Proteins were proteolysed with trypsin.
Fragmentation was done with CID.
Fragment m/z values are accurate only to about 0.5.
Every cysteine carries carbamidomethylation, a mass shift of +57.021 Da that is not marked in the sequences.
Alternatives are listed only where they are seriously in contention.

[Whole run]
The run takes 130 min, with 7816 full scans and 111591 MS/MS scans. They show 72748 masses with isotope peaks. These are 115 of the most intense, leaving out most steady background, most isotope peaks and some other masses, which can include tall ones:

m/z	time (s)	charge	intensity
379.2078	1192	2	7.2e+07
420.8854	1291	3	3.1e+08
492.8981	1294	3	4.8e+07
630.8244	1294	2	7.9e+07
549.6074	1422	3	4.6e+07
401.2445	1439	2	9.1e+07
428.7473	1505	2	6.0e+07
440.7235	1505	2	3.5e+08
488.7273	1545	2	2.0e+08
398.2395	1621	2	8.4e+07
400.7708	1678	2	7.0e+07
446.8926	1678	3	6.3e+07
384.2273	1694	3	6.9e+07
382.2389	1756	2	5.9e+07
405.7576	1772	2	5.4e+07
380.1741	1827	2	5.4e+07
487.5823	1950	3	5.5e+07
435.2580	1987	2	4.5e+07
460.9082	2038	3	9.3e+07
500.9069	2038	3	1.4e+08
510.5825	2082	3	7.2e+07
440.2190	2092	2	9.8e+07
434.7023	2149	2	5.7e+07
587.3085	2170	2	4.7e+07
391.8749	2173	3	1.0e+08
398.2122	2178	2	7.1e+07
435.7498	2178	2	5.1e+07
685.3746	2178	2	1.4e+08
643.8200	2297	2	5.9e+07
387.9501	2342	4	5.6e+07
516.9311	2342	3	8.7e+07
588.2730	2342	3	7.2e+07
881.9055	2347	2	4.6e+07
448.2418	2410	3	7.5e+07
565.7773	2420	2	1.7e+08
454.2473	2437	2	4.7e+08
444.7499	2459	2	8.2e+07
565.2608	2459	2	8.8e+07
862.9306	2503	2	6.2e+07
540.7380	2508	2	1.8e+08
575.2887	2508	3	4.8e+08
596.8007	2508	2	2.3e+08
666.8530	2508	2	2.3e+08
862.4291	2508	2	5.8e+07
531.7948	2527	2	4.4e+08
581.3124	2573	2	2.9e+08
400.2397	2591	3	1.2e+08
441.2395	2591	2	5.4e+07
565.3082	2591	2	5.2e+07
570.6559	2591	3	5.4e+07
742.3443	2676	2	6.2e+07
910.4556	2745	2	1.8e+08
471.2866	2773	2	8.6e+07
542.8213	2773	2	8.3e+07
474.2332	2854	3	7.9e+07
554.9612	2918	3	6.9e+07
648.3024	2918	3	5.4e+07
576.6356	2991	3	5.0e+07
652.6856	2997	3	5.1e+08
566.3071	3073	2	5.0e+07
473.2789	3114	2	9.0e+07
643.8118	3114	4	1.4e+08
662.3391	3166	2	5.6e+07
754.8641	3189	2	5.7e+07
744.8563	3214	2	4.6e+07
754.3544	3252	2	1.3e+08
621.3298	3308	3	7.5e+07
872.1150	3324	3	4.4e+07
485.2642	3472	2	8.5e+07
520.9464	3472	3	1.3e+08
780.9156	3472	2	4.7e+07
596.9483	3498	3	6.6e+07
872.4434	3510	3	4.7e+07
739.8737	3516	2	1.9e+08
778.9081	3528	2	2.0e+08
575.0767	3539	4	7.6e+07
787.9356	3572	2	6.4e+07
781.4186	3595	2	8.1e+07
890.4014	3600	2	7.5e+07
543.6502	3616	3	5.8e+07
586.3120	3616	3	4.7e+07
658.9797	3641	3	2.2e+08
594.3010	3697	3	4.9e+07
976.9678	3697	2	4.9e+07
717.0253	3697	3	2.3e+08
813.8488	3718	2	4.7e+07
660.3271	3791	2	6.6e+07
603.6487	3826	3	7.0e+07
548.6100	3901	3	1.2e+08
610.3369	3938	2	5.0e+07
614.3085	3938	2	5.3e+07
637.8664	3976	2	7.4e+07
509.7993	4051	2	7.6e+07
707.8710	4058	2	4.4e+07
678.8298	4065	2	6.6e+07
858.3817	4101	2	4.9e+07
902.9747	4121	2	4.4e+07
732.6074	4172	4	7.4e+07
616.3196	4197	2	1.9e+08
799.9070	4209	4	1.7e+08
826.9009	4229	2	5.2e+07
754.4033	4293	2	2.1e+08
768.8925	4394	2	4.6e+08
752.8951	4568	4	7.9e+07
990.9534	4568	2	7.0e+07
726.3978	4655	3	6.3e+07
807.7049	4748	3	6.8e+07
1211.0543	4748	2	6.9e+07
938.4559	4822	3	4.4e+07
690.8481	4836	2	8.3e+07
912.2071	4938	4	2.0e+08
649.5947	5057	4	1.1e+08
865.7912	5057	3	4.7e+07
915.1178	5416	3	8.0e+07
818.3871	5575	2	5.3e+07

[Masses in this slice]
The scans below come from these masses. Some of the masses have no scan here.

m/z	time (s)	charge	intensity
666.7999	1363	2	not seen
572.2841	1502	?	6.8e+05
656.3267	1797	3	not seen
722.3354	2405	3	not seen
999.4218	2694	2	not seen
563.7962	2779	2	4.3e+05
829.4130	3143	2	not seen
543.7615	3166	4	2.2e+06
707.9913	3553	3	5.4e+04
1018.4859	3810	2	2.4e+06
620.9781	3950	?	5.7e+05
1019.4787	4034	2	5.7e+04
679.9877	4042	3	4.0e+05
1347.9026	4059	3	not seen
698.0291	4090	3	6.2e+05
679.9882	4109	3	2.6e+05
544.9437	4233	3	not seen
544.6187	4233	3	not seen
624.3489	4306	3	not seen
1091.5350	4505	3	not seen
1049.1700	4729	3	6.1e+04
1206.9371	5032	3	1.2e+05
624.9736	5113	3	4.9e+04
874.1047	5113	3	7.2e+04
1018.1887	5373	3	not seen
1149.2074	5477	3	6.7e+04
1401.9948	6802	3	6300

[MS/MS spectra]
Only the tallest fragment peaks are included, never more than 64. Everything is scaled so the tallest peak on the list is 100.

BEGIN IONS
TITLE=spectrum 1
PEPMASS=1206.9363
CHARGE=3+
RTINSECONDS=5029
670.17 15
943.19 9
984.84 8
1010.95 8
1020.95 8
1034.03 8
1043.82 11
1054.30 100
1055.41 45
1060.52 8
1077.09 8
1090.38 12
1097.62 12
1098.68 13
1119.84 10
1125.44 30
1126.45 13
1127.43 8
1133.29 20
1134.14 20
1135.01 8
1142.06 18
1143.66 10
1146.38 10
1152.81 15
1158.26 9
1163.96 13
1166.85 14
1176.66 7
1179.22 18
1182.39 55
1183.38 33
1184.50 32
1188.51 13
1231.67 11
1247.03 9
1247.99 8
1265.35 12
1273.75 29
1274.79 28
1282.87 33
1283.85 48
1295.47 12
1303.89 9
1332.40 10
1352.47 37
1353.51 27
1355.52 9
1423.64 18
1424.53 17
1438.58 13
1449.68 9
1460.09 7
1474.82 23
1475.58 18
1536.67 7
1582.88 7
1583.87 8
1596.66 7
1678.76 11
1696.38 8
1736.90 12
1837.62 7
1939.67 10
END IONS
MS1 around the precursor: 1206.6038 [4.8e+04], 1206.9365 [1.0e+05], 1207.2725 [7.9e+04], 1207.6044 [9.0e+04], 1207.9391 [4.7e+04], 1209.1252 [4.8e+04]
Ranked matches:
1. ISNLKENTLYQFQVSAMNIAGLGAPSTVSECFK isolated at M+1 (weak, 45%)
2. ISNLKENTLYQFQ(+0.98)VSAMNIAGLGAPSTVSECFK (very weak, 15%)
3. ISNLKENTLYQFQVSAMN(+0.98)IAGLGAPSTVSECFK (very weak, 15%)
4. ISNLKENTLYQ(+0.98)FQVSAMNIAGLGAPSTVSECFK (very weak, 5%)
Assignments for the first candidate: 1054.30 -> y(9); 1182.39 -> y(11); 1055.41 -> y(9)+i; 1352.47 -> y(13); 1183.38 -> y(11)+i; 1282.87 -> b(24)²⁺; 1125.44 -> y(10); 1273.75 -> b(24)-H2O²⁺; 1353.51 -> y(13)+i; 1474.82 -> b(28)²⁺; 1133.29 -> b(20)²⁺; 1423.64 -> y(14); 1424.53 -> y(14)+i; 670.17 -> y(5); 1126.45 -> y(10)+i; 1295.47 -> y(12); 1678.76 -> b(14); 1939.67 -> y(19); 1247.03 -> b(23)²⁺; 1010.95 -> y(20)-H2O²⁺; 984.84 -> b(17)²⁺; 1582.88 -> b(30)²⁺; 1176.66 -> b(10); 1536.67 -> y(15)

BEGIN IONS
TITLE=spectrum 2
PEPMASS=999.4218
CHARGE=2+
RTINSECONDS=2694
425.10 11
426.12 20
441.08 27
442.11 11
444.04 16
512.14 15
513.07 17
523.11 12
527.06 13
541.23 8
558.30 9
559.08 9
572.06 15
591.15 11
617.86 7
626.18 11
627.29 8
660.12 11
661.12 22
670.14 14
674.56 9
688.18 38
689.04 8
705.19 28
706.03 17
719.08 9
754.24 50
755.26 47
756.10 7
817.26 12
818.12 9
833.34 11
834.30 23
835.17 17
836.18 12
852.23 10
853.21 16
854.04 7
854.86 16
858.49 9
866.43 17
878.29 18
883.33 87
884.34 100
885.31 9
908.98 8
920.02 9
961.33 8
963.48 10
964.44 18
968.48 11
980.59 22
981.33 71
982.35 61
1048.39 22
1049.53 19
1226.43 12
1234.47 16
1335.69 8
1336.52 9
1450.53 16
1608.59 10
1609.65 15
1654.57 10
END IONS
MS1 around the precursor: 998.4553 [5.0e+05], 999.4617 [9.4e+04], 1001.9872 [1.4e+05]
Ranked matches:
1. CEVGTDTWSQCNDTPVK isolated at M+1 (moderate, 70%)
Assignments: 1048.39 -> y(9); 426.12 -> y(4)-H2O; 444.04 -> y(4); 1234.47 -> y(10); 1450.53 -> y(12); 833.34 -> y(7); 1654.57 -> b(14); 1608.59 -> y(14); 559.08 -> y(5); 541.23 -> y(5)-H2O; 961.33 -> y(8); 1335.69 -> y(11); 617.86 -> y(10)²⁺

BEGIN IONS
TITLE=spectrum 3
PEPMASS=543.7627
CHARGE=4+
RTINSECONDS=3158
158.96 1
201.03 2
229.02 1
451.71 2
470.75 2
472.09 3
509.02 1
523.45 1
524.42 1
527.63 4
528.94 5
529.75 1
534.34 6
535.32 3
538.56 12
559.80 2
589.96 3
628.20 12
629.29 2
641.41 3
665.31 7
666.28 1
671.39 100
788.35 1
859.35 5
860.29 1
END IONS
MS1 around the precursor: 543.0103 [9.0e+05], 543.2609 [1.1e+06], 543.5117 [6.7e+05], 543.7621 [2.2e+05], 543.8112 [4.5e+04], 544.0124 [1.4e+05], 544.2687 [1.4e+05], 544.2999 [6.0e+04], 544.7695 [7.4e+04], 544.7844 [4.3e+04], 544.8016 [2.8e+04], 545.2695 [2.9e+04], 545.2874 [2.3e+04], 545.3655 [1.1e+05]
Ranked matches:
1. ASSGGQSNPGSSTPAPGAAQLSSR (weak, 60%)
Assignments: 671.39 -> b(8)-H2O; 665.31 -> y(14)²⁺; 559.80 -> b(13)²⁺

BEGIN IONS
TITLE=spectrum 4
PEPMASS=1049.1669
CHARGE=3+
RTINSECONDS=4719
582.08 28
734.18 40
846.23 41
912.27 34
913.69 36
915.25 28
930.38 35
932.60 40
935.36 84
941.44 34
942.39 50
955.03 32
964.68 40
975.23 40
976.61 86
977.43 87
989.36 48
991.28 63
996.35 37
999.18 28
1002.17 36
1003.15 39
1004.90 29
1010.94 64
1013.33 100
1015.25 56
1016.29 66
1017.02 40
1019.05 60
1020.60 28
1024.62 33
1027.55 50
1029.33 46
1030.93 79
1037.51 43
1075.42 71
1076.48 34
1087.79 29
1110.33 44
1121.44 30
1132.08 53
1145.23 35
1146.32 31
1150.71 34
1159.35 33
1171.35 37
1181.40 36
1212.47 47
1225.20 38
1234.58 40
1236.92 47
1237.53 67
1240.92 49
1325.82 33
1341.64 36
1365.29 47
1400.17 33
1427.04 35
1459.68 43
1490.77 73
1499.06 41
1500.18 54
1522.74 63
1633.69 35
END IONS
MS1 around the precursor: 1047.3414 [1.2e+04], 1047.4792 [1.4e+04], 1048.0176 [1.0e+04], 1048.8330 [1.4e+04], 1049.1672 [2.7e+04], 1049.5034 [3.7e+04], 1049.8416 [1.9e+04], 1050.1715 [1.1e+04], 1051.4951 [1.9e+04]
Ranked matches:
1. SSPSLSILAGGQCN(+0.98)ESVGYYVEPCIIESK (very weak, 30%)
2. SSPSLSILAGGQCNESVGYYVEPCIIESK isolated at M+1 (very weak, 25%)
Deamidation and a 13C precursor both add about 1 Da.
Assignments for the first candidate: 1237.53 -> y(10) or y(22)²⁺; 1500.18 -> b(28)²⁺; 846.23 -> y(7); 1181.40 -> y(21)²⁺; 1150.71 -> b(22)²⁺; 1024.62 -> y(17)²⁺; 955.03 -> b(19)²⁺

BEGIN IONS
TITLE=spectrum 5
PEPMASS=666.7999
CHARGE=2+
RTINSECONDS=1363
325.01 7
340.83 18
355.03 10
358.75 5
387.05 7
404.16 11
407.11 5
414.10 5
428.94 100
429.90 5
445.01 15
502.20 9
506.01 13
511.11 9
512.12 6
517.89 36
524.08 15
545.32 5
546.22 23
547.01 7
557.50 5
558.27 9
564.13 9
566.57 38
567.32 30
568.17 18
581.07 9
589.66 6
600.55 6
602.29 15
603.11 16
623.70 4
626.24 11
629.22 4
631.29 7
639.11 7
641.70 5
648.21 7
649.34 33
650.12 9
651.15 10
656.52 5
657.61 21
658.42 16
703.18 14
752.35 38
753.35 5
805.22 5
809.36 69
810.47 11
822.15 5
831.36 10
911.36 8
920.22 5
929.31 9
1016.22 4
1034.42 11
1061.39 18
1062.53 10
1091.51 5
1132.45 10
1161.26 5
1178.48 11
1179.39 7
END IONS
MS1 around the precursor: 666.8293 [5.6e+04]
Ranked matches:
1. AEAN(+0.98)DQDAIQEK (very strong, 98%)
Assignments: 566.57 -> y(10)²⁺; 657.61 -> parent-H2O²⁺; 1061.39 -> y(9); 703.18 -> y(6); 404.16 -> y(3); 831.36 -> y(7); 1132.45 -> y(10); 1062.53 -> y(9)+i; 502.20 -> b(5); 929.31 -> b(9); 911.36 -> b(9)-H2O; 631.29 -> y(11)²⁺

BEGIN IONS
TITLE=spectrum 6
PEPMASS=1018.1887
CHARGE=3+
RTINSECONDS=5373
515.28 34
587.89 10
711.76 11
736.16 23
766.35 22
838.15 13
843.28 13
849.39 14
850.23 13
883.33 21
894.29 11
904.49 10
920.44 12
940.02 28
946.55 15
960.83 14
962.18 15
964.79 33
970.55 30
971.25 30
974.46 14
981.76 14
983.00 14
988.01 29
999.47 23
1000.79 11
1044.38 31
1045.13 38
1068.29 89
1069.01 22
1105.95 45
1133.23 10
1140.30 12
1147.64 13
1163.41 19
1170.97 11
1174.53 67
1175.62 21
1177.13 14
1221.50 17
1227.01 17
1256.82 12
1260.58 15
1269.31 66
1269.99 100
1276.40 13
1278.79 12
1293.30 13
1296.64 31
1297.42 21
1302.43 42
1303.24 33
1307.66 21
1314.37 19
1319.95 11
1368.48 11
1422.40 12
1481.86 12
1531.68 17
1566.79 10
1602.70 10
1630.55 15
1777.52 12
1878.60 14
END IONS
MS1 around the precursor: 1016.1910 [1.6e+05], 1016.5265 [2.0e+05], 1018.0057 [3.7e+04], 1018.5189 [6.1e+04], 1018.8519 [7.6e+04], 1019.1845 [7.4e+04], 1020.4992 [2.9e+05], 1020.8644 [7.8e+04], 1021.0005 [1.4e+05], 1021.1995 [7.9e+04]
Ranked matches:
1. LVIAN(+0.98)ALIEDEGEYVFTPDAYNVPLSAK (moderate, 65%)
Assignments: 1269.99 -> b(23)²⁺; 1174.53 -> y(11); 515.28 -> y(5); 940.02 -> b(17)²⁺; 766.35 -> b(14)²⁺; 1175.62 -> y(11)+i; 1163.41 -> b(21)²⁺; 1531.68 -> b(14); 1260.58 -> b(23)-H2O²⁺; 843.28 -> y(15)²⁺; 1000.79 -> y(18)²⁺; 587.89 -> y(11)²⁺

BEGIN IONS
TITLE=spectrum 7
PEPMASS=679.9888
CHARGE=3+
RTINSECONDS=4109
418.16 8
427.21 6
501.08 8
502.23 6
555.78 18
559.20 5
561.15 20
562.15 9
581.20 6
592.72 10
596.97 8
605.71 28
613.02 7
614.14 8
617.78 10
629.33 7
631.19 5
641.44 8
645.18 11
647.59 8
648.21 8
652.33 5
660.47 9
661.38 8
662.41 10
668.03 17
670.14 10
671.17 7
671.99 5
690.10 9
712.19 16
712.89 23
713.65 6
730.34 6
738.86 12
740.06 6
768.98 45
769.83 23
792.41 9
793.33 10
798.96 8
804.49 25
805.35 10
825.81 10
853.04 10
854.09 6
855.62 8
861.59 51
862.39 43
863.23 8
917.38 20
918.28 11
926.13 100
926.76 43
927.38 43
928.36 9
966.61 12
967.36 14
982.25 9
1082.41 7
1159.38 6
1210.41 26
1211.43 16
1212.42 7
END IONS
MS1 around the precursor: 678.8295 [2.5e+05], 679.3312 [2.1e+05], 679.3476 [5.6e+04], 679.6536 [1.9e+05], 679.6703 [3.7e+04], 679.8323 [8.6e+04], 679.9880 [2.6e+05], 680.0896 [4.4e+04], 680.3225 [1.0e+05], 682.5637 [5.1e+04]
Ranked matches:
1. N(+0.98)AENAIEALKEYEPEMGK isolated at M+1 (weak, 60%)
2. NAEN(+0.98)AIEALKEYEPEMGK isolated at M+1 (very weak, 25%)
Assignments for the first candidate: 926.13 -> y(16)²⁺; 861.59 -> y(15)²⁺; 768.98 -> y(13)²⁺; 804.49 -> y(14)²⁺; 561.15 -> y(5); 555.78 -> y(9)²⁺; 712.19 -> y(12)²⁺; 738.86 -> b(13)²⁺; 592.72 -> b(11)²⁺; 617.78 -> y(16)³⁺; 982.25 -> y(8); 690.10 -> y(6); 562.15 -> y(5)+i; 501.08 -> b(5); 648.21 -> y(11)²⁺; 641.44 -> y(17)³⁺; 614.14 -> b(6); 427.21 -> y(7)²⁺

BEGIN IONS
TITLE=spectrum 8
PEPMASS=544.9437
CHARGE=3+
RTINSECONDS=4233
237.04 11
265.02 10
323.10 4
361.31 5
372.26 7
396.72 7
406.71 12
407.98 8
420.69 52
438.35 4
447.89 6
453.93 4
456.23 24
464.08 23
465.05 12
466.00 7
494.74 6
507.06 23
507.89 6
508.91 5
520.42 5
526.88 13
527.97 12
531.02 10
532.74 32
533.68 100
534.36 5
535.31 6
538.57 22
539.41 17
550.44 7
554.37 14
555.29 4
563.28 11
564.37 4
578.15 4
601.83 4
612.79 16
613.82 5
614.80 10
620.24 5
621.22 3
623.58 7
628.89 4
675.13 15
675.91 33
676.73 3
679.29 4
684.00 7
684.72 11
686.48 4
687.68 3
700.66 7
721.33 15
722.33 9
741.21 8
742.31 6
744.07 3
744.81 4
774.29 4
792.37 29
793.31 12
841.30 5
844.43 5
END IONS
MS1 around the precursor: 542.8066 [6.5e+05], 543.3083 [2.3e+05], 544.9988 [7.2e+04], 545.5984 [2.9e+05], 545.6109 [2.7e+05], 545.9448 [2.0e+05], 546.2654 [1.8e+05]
Ranked matches:
1. TYFTNNVATLVFNK isolated at M+1 (very weak, 30%)
2. TYFTNNVATLVFN(+0.98)K (very weak, 20%)
3. TYFTNN(+0.98)VATLVFNK (very weak, 20%)
4. TYFTN(+0.98)NVATLVFNK (very weak, 15%)
Assignments for the first candidate: 420.69 -> b(7)²⁺; 792.37 -> y(7); 456.23 -> b(8)²⁺; 507.06 -> y(4) or b(9)²⁺; 538.57 -> parent-H2O³⁺; 612.79 -> b(11)²⁺; 721.33 -> y(6); 554.37 -> b(10)-H2O²⁺; 793.31 -> y(7)+i; 684.72 -> y(12)²⁺; 237.04 -> a(2); 563.28 -> b(10)²⁺; 265.02 -> b(2); 722.33 -> y(6)+i; 407.98 -> y(3); 741.21 -> b(6); 396.72 -> y(7)²⁺; 620.24 -> y(5)

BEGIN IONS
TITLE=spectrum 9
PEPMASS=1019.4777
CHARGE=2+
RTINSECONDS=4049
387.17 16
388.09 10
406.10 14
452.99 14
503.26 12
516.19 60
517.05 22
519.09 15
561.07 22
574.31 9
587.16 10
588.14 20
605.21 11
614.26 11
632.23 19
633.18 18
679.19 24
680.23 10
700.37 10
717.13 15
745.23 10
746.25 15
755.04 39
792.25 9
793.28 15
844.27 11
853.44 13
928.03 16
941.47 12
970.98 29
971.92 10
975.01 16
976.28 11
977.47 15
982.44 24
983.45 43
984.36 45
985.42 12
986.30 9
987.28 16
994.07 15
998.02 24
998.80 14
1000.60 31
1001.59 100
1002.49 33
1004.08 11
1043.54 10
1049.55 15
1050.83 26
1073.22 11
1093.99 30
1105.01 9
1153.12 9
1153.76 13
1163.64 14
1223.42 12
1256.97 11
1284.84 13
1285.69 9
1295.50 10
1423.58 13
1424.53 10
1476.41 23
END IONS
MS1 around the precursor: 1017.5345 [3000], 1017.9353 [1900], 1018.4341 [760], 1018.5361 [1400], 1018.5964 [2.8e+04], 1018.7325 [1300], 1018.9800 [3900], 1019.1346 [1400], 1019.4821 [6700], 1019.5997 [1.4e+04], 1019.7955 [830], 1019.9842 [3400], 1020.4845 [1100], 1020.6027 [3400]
Ranked matches: unknown

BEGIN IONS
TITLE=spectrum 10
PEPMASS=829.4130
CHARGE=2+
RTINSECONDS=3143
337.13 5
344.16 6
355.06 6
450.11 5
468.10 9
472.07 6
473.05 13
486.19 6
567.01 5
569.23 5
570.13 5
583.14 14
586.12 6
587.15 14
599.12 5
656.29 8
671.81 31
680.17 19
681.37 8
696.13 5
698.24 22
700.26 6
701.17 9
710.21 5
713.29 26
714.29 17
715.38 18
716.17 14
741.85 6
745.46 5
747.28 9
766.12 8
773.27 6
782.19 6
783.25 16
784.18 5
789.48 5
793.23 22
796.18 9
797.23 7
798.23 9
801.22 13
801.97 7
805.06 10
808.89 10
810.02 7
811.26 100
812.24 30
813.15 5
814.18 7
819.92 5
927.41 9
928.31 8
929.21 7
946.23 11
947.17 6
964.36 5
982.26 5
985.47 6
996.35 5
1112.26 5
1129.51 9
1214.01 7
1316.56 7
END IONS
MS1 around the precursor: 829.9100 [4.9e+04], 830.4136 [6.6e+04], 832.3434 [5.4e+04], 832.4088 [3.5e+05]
Ranked matches:
1. TPCEEILVKHMGSR isolated at M+1 (strong, 90%)
Assignments: 698.24 -> y(6)-NH3 or b(12)²⁺; 715.38 -> y(6); 587.15 -> y(5); 927.41 -> y(8); 599.12 -> b(5)-H2O; 570.13 -> y(5)-NH3; 819.92 -> parent-H2O²⁺; 450.11 -> y(4); 569.23 -> y(5)-H2O

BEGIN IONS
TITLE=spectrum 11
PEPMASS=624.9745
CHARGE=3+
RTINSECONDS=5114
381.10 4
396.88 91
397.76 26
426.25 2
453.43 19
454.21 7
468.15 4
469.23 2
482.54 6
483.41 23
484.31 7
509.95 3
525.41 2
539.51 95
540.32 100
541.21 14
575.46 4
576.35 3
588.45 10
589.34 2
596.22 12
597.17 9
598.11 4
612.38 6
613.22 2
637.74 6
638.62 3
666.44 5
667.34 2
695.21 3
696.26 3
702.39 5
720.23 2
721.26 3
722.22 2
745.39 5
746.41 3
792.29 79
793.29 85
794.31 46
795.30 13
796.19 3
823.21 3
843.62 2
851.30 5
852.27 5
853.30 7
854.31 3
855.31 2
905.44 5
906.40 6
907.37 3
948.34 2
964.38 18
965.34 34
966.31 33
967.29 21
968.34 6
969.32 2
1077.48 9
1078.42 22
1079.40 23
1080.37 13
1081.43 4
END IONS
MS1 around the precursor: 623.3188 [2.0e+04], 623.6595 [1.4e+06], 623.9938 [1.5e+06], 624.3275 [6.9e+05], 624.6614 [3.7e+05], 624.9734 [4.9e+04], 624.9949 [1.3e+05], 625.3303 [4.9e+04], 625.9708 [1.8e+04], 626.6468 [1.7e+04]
Ranked matches: no peptide assigned

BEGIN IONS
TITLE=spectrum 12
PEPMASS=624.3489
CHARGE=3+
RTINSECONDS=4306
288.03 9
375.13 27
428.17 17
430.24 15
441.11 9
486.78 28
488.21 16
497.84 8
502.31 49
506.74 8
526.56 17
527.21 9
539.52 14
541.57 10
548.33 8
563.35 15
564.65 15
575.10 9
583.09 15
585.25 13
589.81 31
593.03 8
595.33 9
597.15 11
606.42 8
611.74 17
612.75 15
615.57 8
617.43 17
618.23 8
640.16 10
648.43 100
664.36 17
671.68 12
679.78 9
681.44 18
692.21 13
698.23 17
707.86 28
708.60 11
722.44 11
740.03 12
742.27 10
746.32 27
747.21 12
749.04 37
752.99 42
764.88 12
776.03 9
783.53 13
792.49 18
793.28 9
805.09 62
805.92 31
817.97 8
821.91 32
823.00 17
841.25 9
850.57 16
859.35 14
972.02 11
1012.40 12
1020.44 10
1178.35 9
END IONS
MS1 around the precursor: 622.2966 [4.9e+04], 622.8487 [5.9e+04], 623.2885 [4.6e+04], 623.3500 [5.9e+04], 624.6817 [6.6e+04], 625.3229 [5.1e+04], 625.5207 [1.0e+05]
Ranked matches:
1. KLSVPQDLMIEELSLR (very strong, 99%)
Assignments: 749.04 -> b(13)²⁺; 746.32 -> y(6); 375.13 -> y(3); 792.49 -> b(14)²⁺; 428.17 -> b(4); 488.21 -> y(4); 430.24 -> y(7)²⁺; 563.35 -> b(10)²⁺; 859.35 -> y(7); 692.21 -> b(12)²⁺; 1012.40 -> b(9); 747.21 -> y(6)+i; 722.44 -> y(12)²⁺; 288.03 -> y(2); 441.11 -> b(8)²⁺; 497.84 -> b(9)-H2O²⁺; 506.74 -> b(9)²⁺

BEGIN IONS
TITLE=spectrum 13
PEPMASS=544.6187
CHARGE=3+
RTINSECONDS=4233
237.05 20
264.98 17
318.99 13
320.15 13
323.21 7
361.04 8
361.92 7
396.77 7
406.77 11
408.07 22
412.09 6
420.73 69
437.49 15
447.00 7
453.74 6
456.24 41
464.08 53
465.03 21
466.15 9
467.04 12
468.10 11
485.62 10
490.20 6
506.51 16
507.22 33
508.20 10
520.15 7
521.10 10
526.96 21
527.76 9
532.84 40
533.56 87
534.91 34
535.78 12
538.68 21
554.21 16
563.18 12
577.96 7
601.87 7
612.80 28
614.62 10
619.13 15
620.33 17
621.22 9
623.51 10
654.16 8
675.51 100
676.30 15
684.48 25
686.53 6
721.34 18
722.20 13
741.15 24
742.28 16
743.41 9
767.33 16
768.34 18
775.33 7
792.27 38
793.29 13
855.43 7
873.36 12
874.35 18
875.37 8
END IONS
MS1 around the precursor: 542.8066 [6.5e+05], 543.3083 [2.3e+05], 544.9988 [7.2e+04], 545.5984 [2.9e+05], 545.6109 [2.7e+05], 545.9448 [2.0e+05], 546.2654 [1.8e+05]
Ranked matches:
1. TYFTNNVATLVFNK (very strong, 99%)
Assignments: 420.73 -> b(7)²⁺; 456.24 -> b(8)²⁺; 792.27 -> y(7); 507.22 -> y(4); 612.80 -> b(11)²⁺; 684.48 -> y(12)²⁺; 741.15 -> b(6); 408.07 -> y(3); 538.68 -> parent-H2O³⁺; 237.05 -> a(2); 721.34 -> y(6); 264.98 -> b(2); 620.33 -> y(5); 793.29 -> y(7)+i; 563.18 -> b(10)²⁺; 508.20 -> y(4)+i; 621.22 -> y(5)+i; 361.04 -> y(6)²⁺; 601.87 -> y(11)-H2O²⁺; 396.77 -> y(7)²⁺; 775.33 -> y(7)-NH3; 447.00 -> b(8)-H2O²⁺; 412.09 -> b(3); 686.53 -> b(12)²⁺; 490.20 -> y(4)-NH3

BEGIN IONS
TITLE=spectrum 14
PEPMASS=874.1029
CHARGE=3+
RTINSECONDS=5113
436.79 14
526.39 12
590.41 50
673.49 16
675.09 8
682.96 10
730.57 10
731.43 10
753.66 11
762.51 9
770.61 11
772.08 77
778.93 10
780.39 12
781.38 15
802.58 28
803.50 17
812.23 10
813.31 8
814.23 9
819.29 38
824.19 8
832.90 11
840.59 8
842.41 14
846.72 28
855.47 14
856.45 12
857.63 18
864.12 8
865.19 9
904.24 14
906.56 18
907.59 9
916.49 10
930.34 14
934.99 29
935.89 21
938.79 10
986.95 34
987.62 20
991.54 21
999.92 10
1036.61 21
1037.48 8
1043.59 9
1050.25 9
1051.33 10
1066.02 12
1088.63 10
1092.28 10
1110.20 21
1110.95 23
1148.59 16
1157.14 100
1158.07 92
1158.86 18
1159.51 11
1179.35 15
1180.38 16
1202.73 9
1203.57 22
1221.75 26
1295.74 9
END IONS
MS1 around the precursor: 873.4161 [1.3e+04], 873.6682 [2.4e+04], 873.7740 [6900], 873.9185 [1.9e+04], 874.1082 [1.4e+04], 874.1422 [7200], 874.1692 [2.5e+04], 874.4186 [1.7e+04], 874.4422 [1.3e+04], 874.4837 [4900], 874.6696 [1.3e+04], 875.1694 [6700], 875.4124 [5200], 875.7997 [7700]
Ranked matches:
1. LTWFVNEGLVDGWDDPRFPTVR isolated at M+1 (strong, 85%)
Assignments: 986.95 -> y(17)²⁺; 1036.61 -> y(18)²⁺; 1110.20 -> y(19)²⁺; 987.62 -> y(8); 673.49 -> y(11)²⁺; 855.47 -> y(7)-NH3; 930.34 -> y(16)²⁺ or b(8)-NH3; 780.39 -> y(13)²⁺; 1159.51 -> b(10)

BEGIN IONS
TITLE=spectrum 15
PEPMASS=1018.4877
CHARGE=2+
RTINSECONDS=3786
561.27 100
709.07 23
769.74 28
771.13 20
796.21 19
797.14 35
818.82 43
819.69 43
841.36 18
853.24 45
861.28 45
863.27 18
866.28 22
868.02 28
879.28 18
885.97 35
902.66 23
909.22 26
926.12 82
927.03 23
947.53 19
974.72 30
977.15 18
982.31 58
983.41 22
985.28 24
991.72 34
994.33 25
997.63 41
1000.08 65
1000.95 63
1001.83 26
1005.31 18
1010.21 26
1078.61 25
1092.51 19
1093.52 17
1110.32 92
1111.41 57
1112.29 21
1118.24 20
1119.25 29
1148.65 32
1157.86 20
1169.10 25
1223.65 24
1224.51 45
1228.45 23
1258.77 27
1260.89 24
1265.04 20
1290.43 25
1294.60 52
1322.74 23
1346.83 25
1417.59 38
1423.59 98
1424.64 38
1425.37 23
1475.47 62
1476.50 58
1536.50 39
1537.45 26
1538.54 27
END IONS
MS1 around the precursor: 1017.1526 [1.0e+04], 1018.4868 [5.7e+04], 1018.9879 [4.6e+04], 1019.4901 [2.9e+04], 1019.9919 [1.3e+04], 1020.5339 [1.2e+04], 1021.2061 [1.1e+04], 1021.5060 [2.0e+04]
Ranked matches:
1. NAENAIEALKEYEPEMGK (very strong, 99%)
Assignments: 561.27 -> y(5); 1423.59 -> y(12); 1110.32 -> y(9); 926.12 -> y(16)²⁺ or b(9); 1475.47 -> b(13); 982.31 -> y(8); 1476.50 -> b(13)+i; 1111.41 -> y(9)+i; 1294.60 -> y(11); 861.28 -> y(15)²⁺; 853.24 -> y(7); 1536.50 -> y(13); 1424.64 -> y(12)+i; 909.22 -> b(9)-NH3; 1537.45 -> y(13)+i; 1223.65 -> y(10); 983.41 -> y(8)+i; 796.21 -> b(8)-NH3

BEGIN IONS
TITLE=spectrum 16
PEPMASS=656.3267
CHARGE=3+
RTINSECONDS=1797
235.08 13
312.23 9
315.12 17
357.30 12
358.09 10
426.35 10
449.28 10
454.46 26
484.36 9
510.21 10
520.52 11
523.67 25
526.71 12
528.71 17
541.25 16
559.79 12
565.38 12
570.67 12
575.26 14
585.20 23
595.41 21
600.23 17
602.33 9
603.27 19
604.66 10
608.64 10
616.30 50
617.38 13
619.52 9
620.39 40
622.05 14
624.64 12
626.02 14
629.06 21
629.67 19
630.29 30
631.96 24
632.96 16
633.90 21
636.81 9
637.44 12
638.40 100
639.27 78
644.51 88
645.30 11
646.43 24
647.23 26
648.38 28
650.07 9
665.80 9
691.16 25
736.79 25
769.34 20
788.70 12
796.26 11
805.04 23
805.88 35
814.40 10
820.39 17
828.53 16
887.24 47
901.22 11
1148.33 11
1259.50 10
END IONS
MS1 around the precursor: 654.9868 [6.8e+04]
Ranked matches:
1. GHYHTIPDNLEQLHHR (very strong, 99%)
Assignments: 887.24 -> y(14)²⁺; 805.88 -> y(13)²⁺; 736.79 -> y(12)²⁺; 523.67 -> y(8)²⁺; 629.67 -> y(10)²⁺; 828.53 -> b(14)²⁺; 575.26 -> b(10)²⁺; 449.28 -> y(3); 312.23 -> y(2)

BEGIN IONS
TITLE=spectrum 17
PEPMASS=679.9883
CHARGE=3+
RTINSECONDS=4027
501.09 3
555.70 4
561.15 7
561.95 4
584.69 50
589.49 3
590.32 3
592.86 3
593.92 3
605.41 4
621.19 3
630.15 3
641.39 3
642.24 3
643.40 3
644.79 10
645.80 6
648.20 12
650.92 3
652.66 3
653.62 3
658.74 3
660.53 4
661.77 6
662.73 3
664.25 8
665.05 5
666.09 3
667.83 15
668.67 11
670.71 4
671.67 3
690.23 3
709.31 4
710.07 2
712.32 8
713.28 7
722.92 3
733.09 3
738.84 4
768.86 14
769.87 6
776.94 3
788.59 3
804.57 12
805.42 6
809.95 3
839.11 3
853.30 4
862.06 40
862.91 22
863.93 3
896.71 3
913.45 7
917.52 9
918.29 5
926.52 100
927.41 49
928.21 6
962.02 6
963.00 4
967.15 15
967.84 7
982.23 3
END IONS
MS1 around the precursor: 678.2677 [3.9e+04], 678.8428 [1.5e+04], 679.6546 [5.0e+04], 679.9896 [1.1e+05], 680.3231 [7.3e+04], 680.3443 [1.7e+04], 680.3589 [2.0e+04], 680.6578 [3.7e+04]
Ranked matches:
1. NAEN(+0.98)AIEALKEYEPEMGK isolated at M+1 (strong, 90%)
Assignments: 926.52 -> y(16)²⁺; 862.06 -> y(15)²⁺; 768.86 -> y(13)²⁺; 648.20 -> y(11)²⁺; 804.57 -> y(14)²⁺; 917.52 -> b(16)²⁺ or y(16)-H2O²⁺; 690.23 -> y(6)

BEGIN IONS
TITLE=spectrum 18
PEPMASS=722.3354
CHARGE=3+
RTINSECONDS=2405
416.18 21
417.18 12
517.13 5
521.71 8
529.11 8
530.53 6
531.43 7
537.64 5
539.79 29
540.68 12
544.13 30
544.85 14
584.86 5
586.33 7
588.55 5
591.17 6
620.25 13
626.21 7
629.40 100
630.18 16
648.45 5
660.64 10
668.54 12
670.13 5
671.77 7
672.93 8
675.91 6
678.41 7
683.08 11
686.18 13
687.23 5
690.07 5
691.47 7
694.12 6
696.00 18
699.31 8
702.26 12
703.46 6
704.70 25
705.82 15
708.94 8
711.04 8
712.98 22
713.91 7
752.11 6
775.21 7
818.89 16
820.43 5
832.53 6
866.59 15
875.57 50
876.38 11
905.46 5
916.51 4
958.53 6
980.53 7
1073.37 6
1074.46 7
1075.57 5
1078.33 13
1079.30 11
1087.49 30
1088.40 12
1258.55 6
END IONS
Ranked matches:
1. RGQCPSTQYPSQDMLPGSR (very strong, 99%)
Assignments: 875.57 -> b(15)²⁺; 544.13 -> y(10)²⁺; 1087.49 -> y(10); 539.79 -> b(9)²⁺; 416.18 -> y(4); 696.00 -> b(12)²⁺; 818.89 -> b(14)²⁺; 866.59 -> b(15)-H2O²⁺; 686.18 -> b(6); 1078.33 -> b(9); 1088.40 -> y(10)+i; 1079.30 -> b(9)+i; 529.11 -> y(5); 775.21 -> y(7); 832.53 -> y(15)²⁺; 687.23 -> b(6)+i

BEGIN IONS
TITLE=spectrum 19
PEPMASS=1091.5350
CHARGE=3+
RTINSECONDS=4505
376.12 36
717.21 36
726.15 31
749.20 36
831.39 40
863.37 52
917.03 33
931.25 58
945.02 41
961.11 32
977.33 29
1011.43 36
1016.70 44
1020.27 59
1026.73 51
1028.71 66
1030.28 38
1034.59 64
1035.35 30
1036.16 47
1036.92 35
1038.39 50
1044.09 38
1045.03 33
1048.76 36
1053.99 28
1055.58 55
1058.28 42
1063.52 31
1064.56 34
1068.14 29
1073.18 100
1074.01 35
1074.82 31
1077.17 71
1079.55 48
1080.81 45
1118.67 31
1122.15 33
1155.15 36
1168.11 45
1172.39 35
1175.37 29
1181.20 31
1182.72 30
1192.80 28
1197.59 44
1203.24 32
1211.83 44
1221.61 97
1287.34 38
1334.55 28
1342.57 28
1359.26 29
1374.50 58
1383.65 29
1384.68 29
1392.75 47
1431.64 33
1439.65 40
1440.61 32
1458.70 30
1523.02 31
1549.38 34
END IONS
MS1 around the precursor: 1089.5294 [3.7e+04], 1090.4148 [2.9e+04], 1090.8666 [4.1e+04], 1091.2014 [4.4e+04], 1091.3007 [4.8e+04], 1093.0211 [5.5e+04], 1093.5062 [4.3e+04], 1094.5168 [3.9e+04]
Ranked matches:
1. LN(+0.98)DHFPLVVWQTGSGTQTNMNVNEVISNR isolated at M+1 (weak, 40%)
2. LNDHFPLVVWQTGSGTQTN(+0.98)MNVNEVISNR isolated at M+1 (very weak, 30%)
Assignments for the first candidate: 1168.11 -> y(21)²⁺; 831.39 -> y(7); 717.21 -> y(6); 376.12 -> y(3); 1549.38 -> b(28)²⁺; 1118.67 -> y(20)²⁺; 1383.65 -> b(25)-NH3²⁺ or b(25)-H2O²⁺; 1175.37 -> y(10); 1342.57 -> b(24)²⁺; 1053.99 -> y(28)³⁺

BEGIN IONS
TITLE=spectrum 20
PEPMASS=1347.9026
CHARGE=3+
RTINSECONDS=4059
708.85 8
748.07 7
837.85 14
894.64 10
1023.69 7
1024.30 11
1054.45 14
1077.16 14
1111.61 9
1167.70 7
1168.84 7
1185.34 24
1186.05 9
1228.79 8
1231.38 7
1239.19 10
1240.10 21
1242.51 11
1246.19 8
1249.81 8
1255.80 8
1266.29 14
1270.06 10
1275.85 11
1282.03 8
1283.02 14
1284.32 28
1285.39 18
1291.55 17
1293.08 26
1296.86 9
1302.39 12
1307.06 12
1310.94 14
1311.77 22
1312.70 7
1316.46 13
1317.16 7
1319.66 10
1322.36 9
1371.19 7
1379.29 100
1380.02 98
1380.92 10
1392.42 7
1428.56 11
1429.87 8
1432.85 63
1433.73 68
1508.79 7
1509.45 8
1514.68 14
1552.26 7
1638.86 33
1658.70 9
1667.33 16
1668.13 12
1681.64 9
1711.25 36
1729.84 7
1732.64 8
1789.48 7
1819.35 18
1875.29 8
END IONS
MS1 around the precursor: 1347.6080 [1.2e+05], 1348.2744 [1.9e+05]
Ranked matches:
1. YIQTDSGPYCVPCYDNTFANTCAECQQLIGHDSR isolated at M+1 (strong, 85%)
Assignments: 1379.29 -> y(23)²⁺; 1638.86 -> y(27)²⁺; 1284.32 -> b(11); 1293.08 -> y(33)³⁺; 1185.34 -> b(10); 1285.39 -> b(11)+i; 1667.33 -> y(28)²⁺; 837.85 -> y(14)²⁺; 1266.29 -> b(11)-H2O; 1054.45 -> y(18)²⁺; 1428.56 -> y(24)²⁺; 894.64 -> y(15)²⁺; 1111.61 -> y(19)²⁺; 1168.84 -> y(20)²⁺; 1508.79 -> y(25)²⁺; 748.07 -> b(7)-NH3

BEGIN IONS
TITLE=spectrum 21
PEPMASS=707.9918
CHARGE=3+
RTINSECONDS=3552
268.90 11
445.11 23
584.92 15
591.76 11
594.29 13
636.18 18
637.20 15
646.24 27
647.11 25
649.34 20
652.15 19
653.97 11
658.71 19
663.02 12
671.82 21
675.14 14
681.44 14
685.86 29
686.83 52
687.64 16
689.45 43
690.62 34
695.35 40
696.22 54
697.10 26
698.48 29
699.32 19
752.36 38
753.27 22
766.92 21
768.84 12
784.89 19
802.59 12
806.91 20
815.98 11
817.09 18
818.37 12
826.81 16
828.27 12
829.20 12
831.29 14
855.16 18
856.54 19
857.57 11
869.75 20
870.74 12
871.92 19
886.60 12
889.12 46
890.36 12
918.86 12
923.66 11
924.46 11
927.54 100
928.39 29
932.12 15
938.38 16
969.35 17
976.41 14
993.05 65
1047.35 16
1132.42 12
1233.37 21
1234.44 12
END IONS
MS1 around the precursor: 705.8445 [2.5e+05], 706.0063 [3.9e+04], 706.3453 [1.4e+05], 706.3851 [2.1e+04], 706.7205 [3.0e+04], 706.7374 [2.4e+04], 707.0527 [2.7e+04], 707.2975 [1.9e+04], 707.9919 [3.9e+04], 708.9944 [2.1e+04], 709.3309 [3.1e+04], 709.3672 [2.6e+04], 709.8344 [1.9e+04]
Ranked matches:
1. HMDGISWYGWHGANYSLK (very strong, 99%)
Assignments: 927.54 -> y(16)²⁺; 993.05 -> y(17)²⁺; 889.12 -> y(8); 695.35 -> y(6); 752.36 -> y(7); 685.86 -> b(11)²⁺; 753.27 -> y(7)+i; 1233.37 -> b(10); 869.75 -> y(15)²⁺; 806.91 -> b(14)²⁺; 784.89 -> y(13)²⁺; 1047.35 -> b(9); 932.12 -> b(16)²⁺; 1132.42 -> y(10); 1234.44 -> b(10)+i; 268.90 -> b(2)

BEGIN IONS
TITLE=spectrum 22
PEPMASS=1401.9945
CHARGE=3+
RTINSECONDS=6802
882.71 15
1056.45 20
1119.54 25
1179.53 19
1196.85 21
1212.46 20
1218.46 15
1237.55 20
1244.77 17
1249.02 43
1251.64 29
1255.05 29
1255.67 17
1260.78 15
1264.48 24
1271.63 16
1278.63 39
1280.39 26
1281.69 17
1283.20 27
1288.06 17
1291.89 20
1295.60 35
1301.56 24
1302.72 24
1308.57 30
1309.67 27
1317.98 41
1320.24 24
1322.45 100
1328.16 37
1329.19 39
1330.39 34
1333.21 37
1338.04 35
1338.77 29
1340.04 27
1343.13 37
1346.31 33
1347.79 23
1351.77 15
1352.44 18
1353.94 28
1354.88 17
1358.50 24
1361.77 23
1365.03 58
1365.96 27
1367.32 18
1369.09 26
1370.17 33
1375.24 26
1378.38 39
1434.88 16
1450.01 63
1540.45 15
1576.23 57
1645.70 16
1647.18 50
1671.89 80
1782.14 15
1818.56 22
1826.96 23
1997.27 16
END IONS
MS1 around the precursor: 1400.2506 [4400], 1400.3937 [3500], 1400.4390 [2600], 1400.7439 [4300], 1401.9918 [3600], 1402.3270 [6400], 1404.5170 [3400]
Ranked matches:
1. MLGQTPTKEELDAIIEEVDEDGSGTIDFEEFLVM(+15.99)MVR isolated at M+1 (very weak, 25%)
2. MLGQ(+0.98)TPTKEELDAIIEEVDEDGSGTIDFEEFLVMM(+15.99)VR (very weak, 5%)
3. MLGQ(+0.98)TPTKEELDAIIEEVDEDGSGTIDFEEFLVM(+15.99)MVR (very weak, 5%)
Assignments for the first candidate: 1647.18 -> b(30)²⁺; 1338.77 -> y(23)²⁺; 1301.56 -> y(34)³⁺; 1179.53 -> b(21)²⁺; 1645.70 -> y(13)

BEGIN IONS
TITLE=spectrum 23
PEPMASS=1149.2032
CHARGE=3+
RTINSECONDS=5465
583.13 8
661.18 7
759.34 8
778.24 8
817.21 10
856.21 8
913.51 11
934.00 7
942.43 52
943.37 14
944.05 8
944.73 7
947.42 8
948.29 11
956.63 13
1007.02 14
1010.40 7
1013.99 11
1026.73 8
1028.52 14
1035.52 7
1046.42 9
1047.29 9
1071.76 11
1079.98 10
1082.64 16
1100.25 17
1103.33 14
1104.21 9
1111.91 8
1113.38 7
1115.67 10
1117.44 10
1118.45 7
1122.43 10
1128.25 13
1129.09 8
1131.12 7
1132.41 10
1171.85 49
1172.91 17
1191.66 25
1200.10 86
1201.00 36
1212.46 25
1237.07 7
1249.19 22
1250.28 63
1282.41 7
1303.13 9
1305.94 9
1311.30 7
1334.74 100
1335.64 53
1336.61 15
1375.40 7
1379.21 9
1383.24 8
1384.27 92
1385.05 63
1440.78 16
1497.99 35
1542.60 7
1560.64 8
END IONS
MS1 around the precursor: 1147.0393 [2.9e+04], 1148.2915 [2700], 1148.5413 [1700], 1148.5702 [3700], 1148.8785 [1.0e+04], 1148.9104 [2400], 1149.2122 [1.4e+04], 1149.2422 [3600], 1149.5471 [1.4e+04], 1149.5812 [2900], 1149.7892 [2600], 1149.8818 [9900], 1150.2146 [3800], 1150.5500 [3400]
Ranked matches:
1. SSYLNIVGLVGSIDNDFCGTDM(+15.99)TIGTDSALHR isolated at M+1 (moderate, 75%)
2. SSYLN(+0.98)IVGLVGSIDNDFCGTDM(+15.99)TIGTDSALHR (very weak, 10%)
Deamidation and a 13C precursor both add about 1 Da.
Assignments for the first candidate: 1334.74 -> y(25)²⁺; 1384.27 -> y(26)²⁺; 1200.10 -> y(22)²⁺; 1171.85 -> y(21)²⁺; 1497.99 -> y(28)²⁺; 1440.78 -> y(27)²⁺; 1028.52 -> b(10)-H2O; 1128.25 -> y(20)²⁺; 1071.76 -> y(19)²⁺; 1013.99 -> y(18)²⁺; 1046.42 -> b(10); 1305.94 -> y(24)²⁺; 759.34 -> b(7)-H2O; 856.21 -> y(8); 583.13 -> y(5); 947.42 -> b(9); 661.18 -> b(6)-NH3

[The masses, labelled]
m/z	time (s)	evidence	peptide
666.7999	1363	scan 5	AEAN(+0.98)DQDAIQEK
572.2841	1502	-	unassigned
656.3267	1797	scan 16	GHYHTIPDNLEQLHHR
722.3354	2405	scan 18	RGQCPSTQYPSQDMLPGSR
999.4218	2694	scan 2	CEVGTDTWSQCNDTPVK isolated at M+1 (uncertain)
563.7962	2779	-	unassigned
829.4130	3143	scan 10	TPCEEILVKHMGSR isolated at M+1
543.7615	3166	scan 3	ASSGGQSNPGSSTPAPGAAQLSSR (uncertain)
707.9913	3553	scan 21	HMDGISWYGWHGANYSLK
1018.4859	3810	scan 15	NAENAIEALKEYEPEMGK
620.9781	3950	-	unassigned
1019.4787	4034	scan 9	unassigned
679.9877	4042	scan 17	NAEN(+0.98)AIEALKEYEPEMGK isolated at M+1
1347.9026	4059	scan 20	YIQTDSGPYCVPCYDNTFANTCAECQQLIGHDSR isolated at M+1
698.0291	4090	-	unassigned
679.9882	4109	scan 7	N(+0.98)AENAIEALKEYEPEMGK isolated at M+1 (uncertain)
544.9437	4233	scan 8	TYFTNNVATLVFNK isolated at M+1 (modification uncertain)
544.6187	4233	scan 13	TYFTNNVATLVFNK
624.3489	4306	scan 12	KLSVPQDLMIEELSLR
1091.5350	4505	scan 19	LN(+0.98)DHFPLVVWQTGSGTQTNMNVNEVISNR isolated at M+1 (only a guess)
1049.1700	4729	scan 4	SSPSLSILAGGQCN(+0.98)ESVGYYVEPCIIESK (only a guess)
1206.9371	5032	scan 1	ISNLKENTLYQFQVSAMNIAGLGAPSTVSECFK isolated at M+1 (modification uncertain)
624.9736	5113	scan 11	unassigned
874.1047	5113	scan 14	LTWFVNEGLVDGWDDPRFPTVR isolated at M+1
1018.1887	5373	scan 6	LVIAN(+0.98)ALIEDEGEYVFTPDAYNVPLSAK (uncertain)
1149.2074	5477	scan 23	SSYLNIVGLVGSIDNDFCGTDM(+15.99)TIGTDSALHR isolated at M+1 (uncertain)
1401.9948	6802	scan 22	MLGQTPTKEELDAIIEEVDEDGSGTIDFEEFLVM(+15.99)MVR isolated at M+1 (only a guess)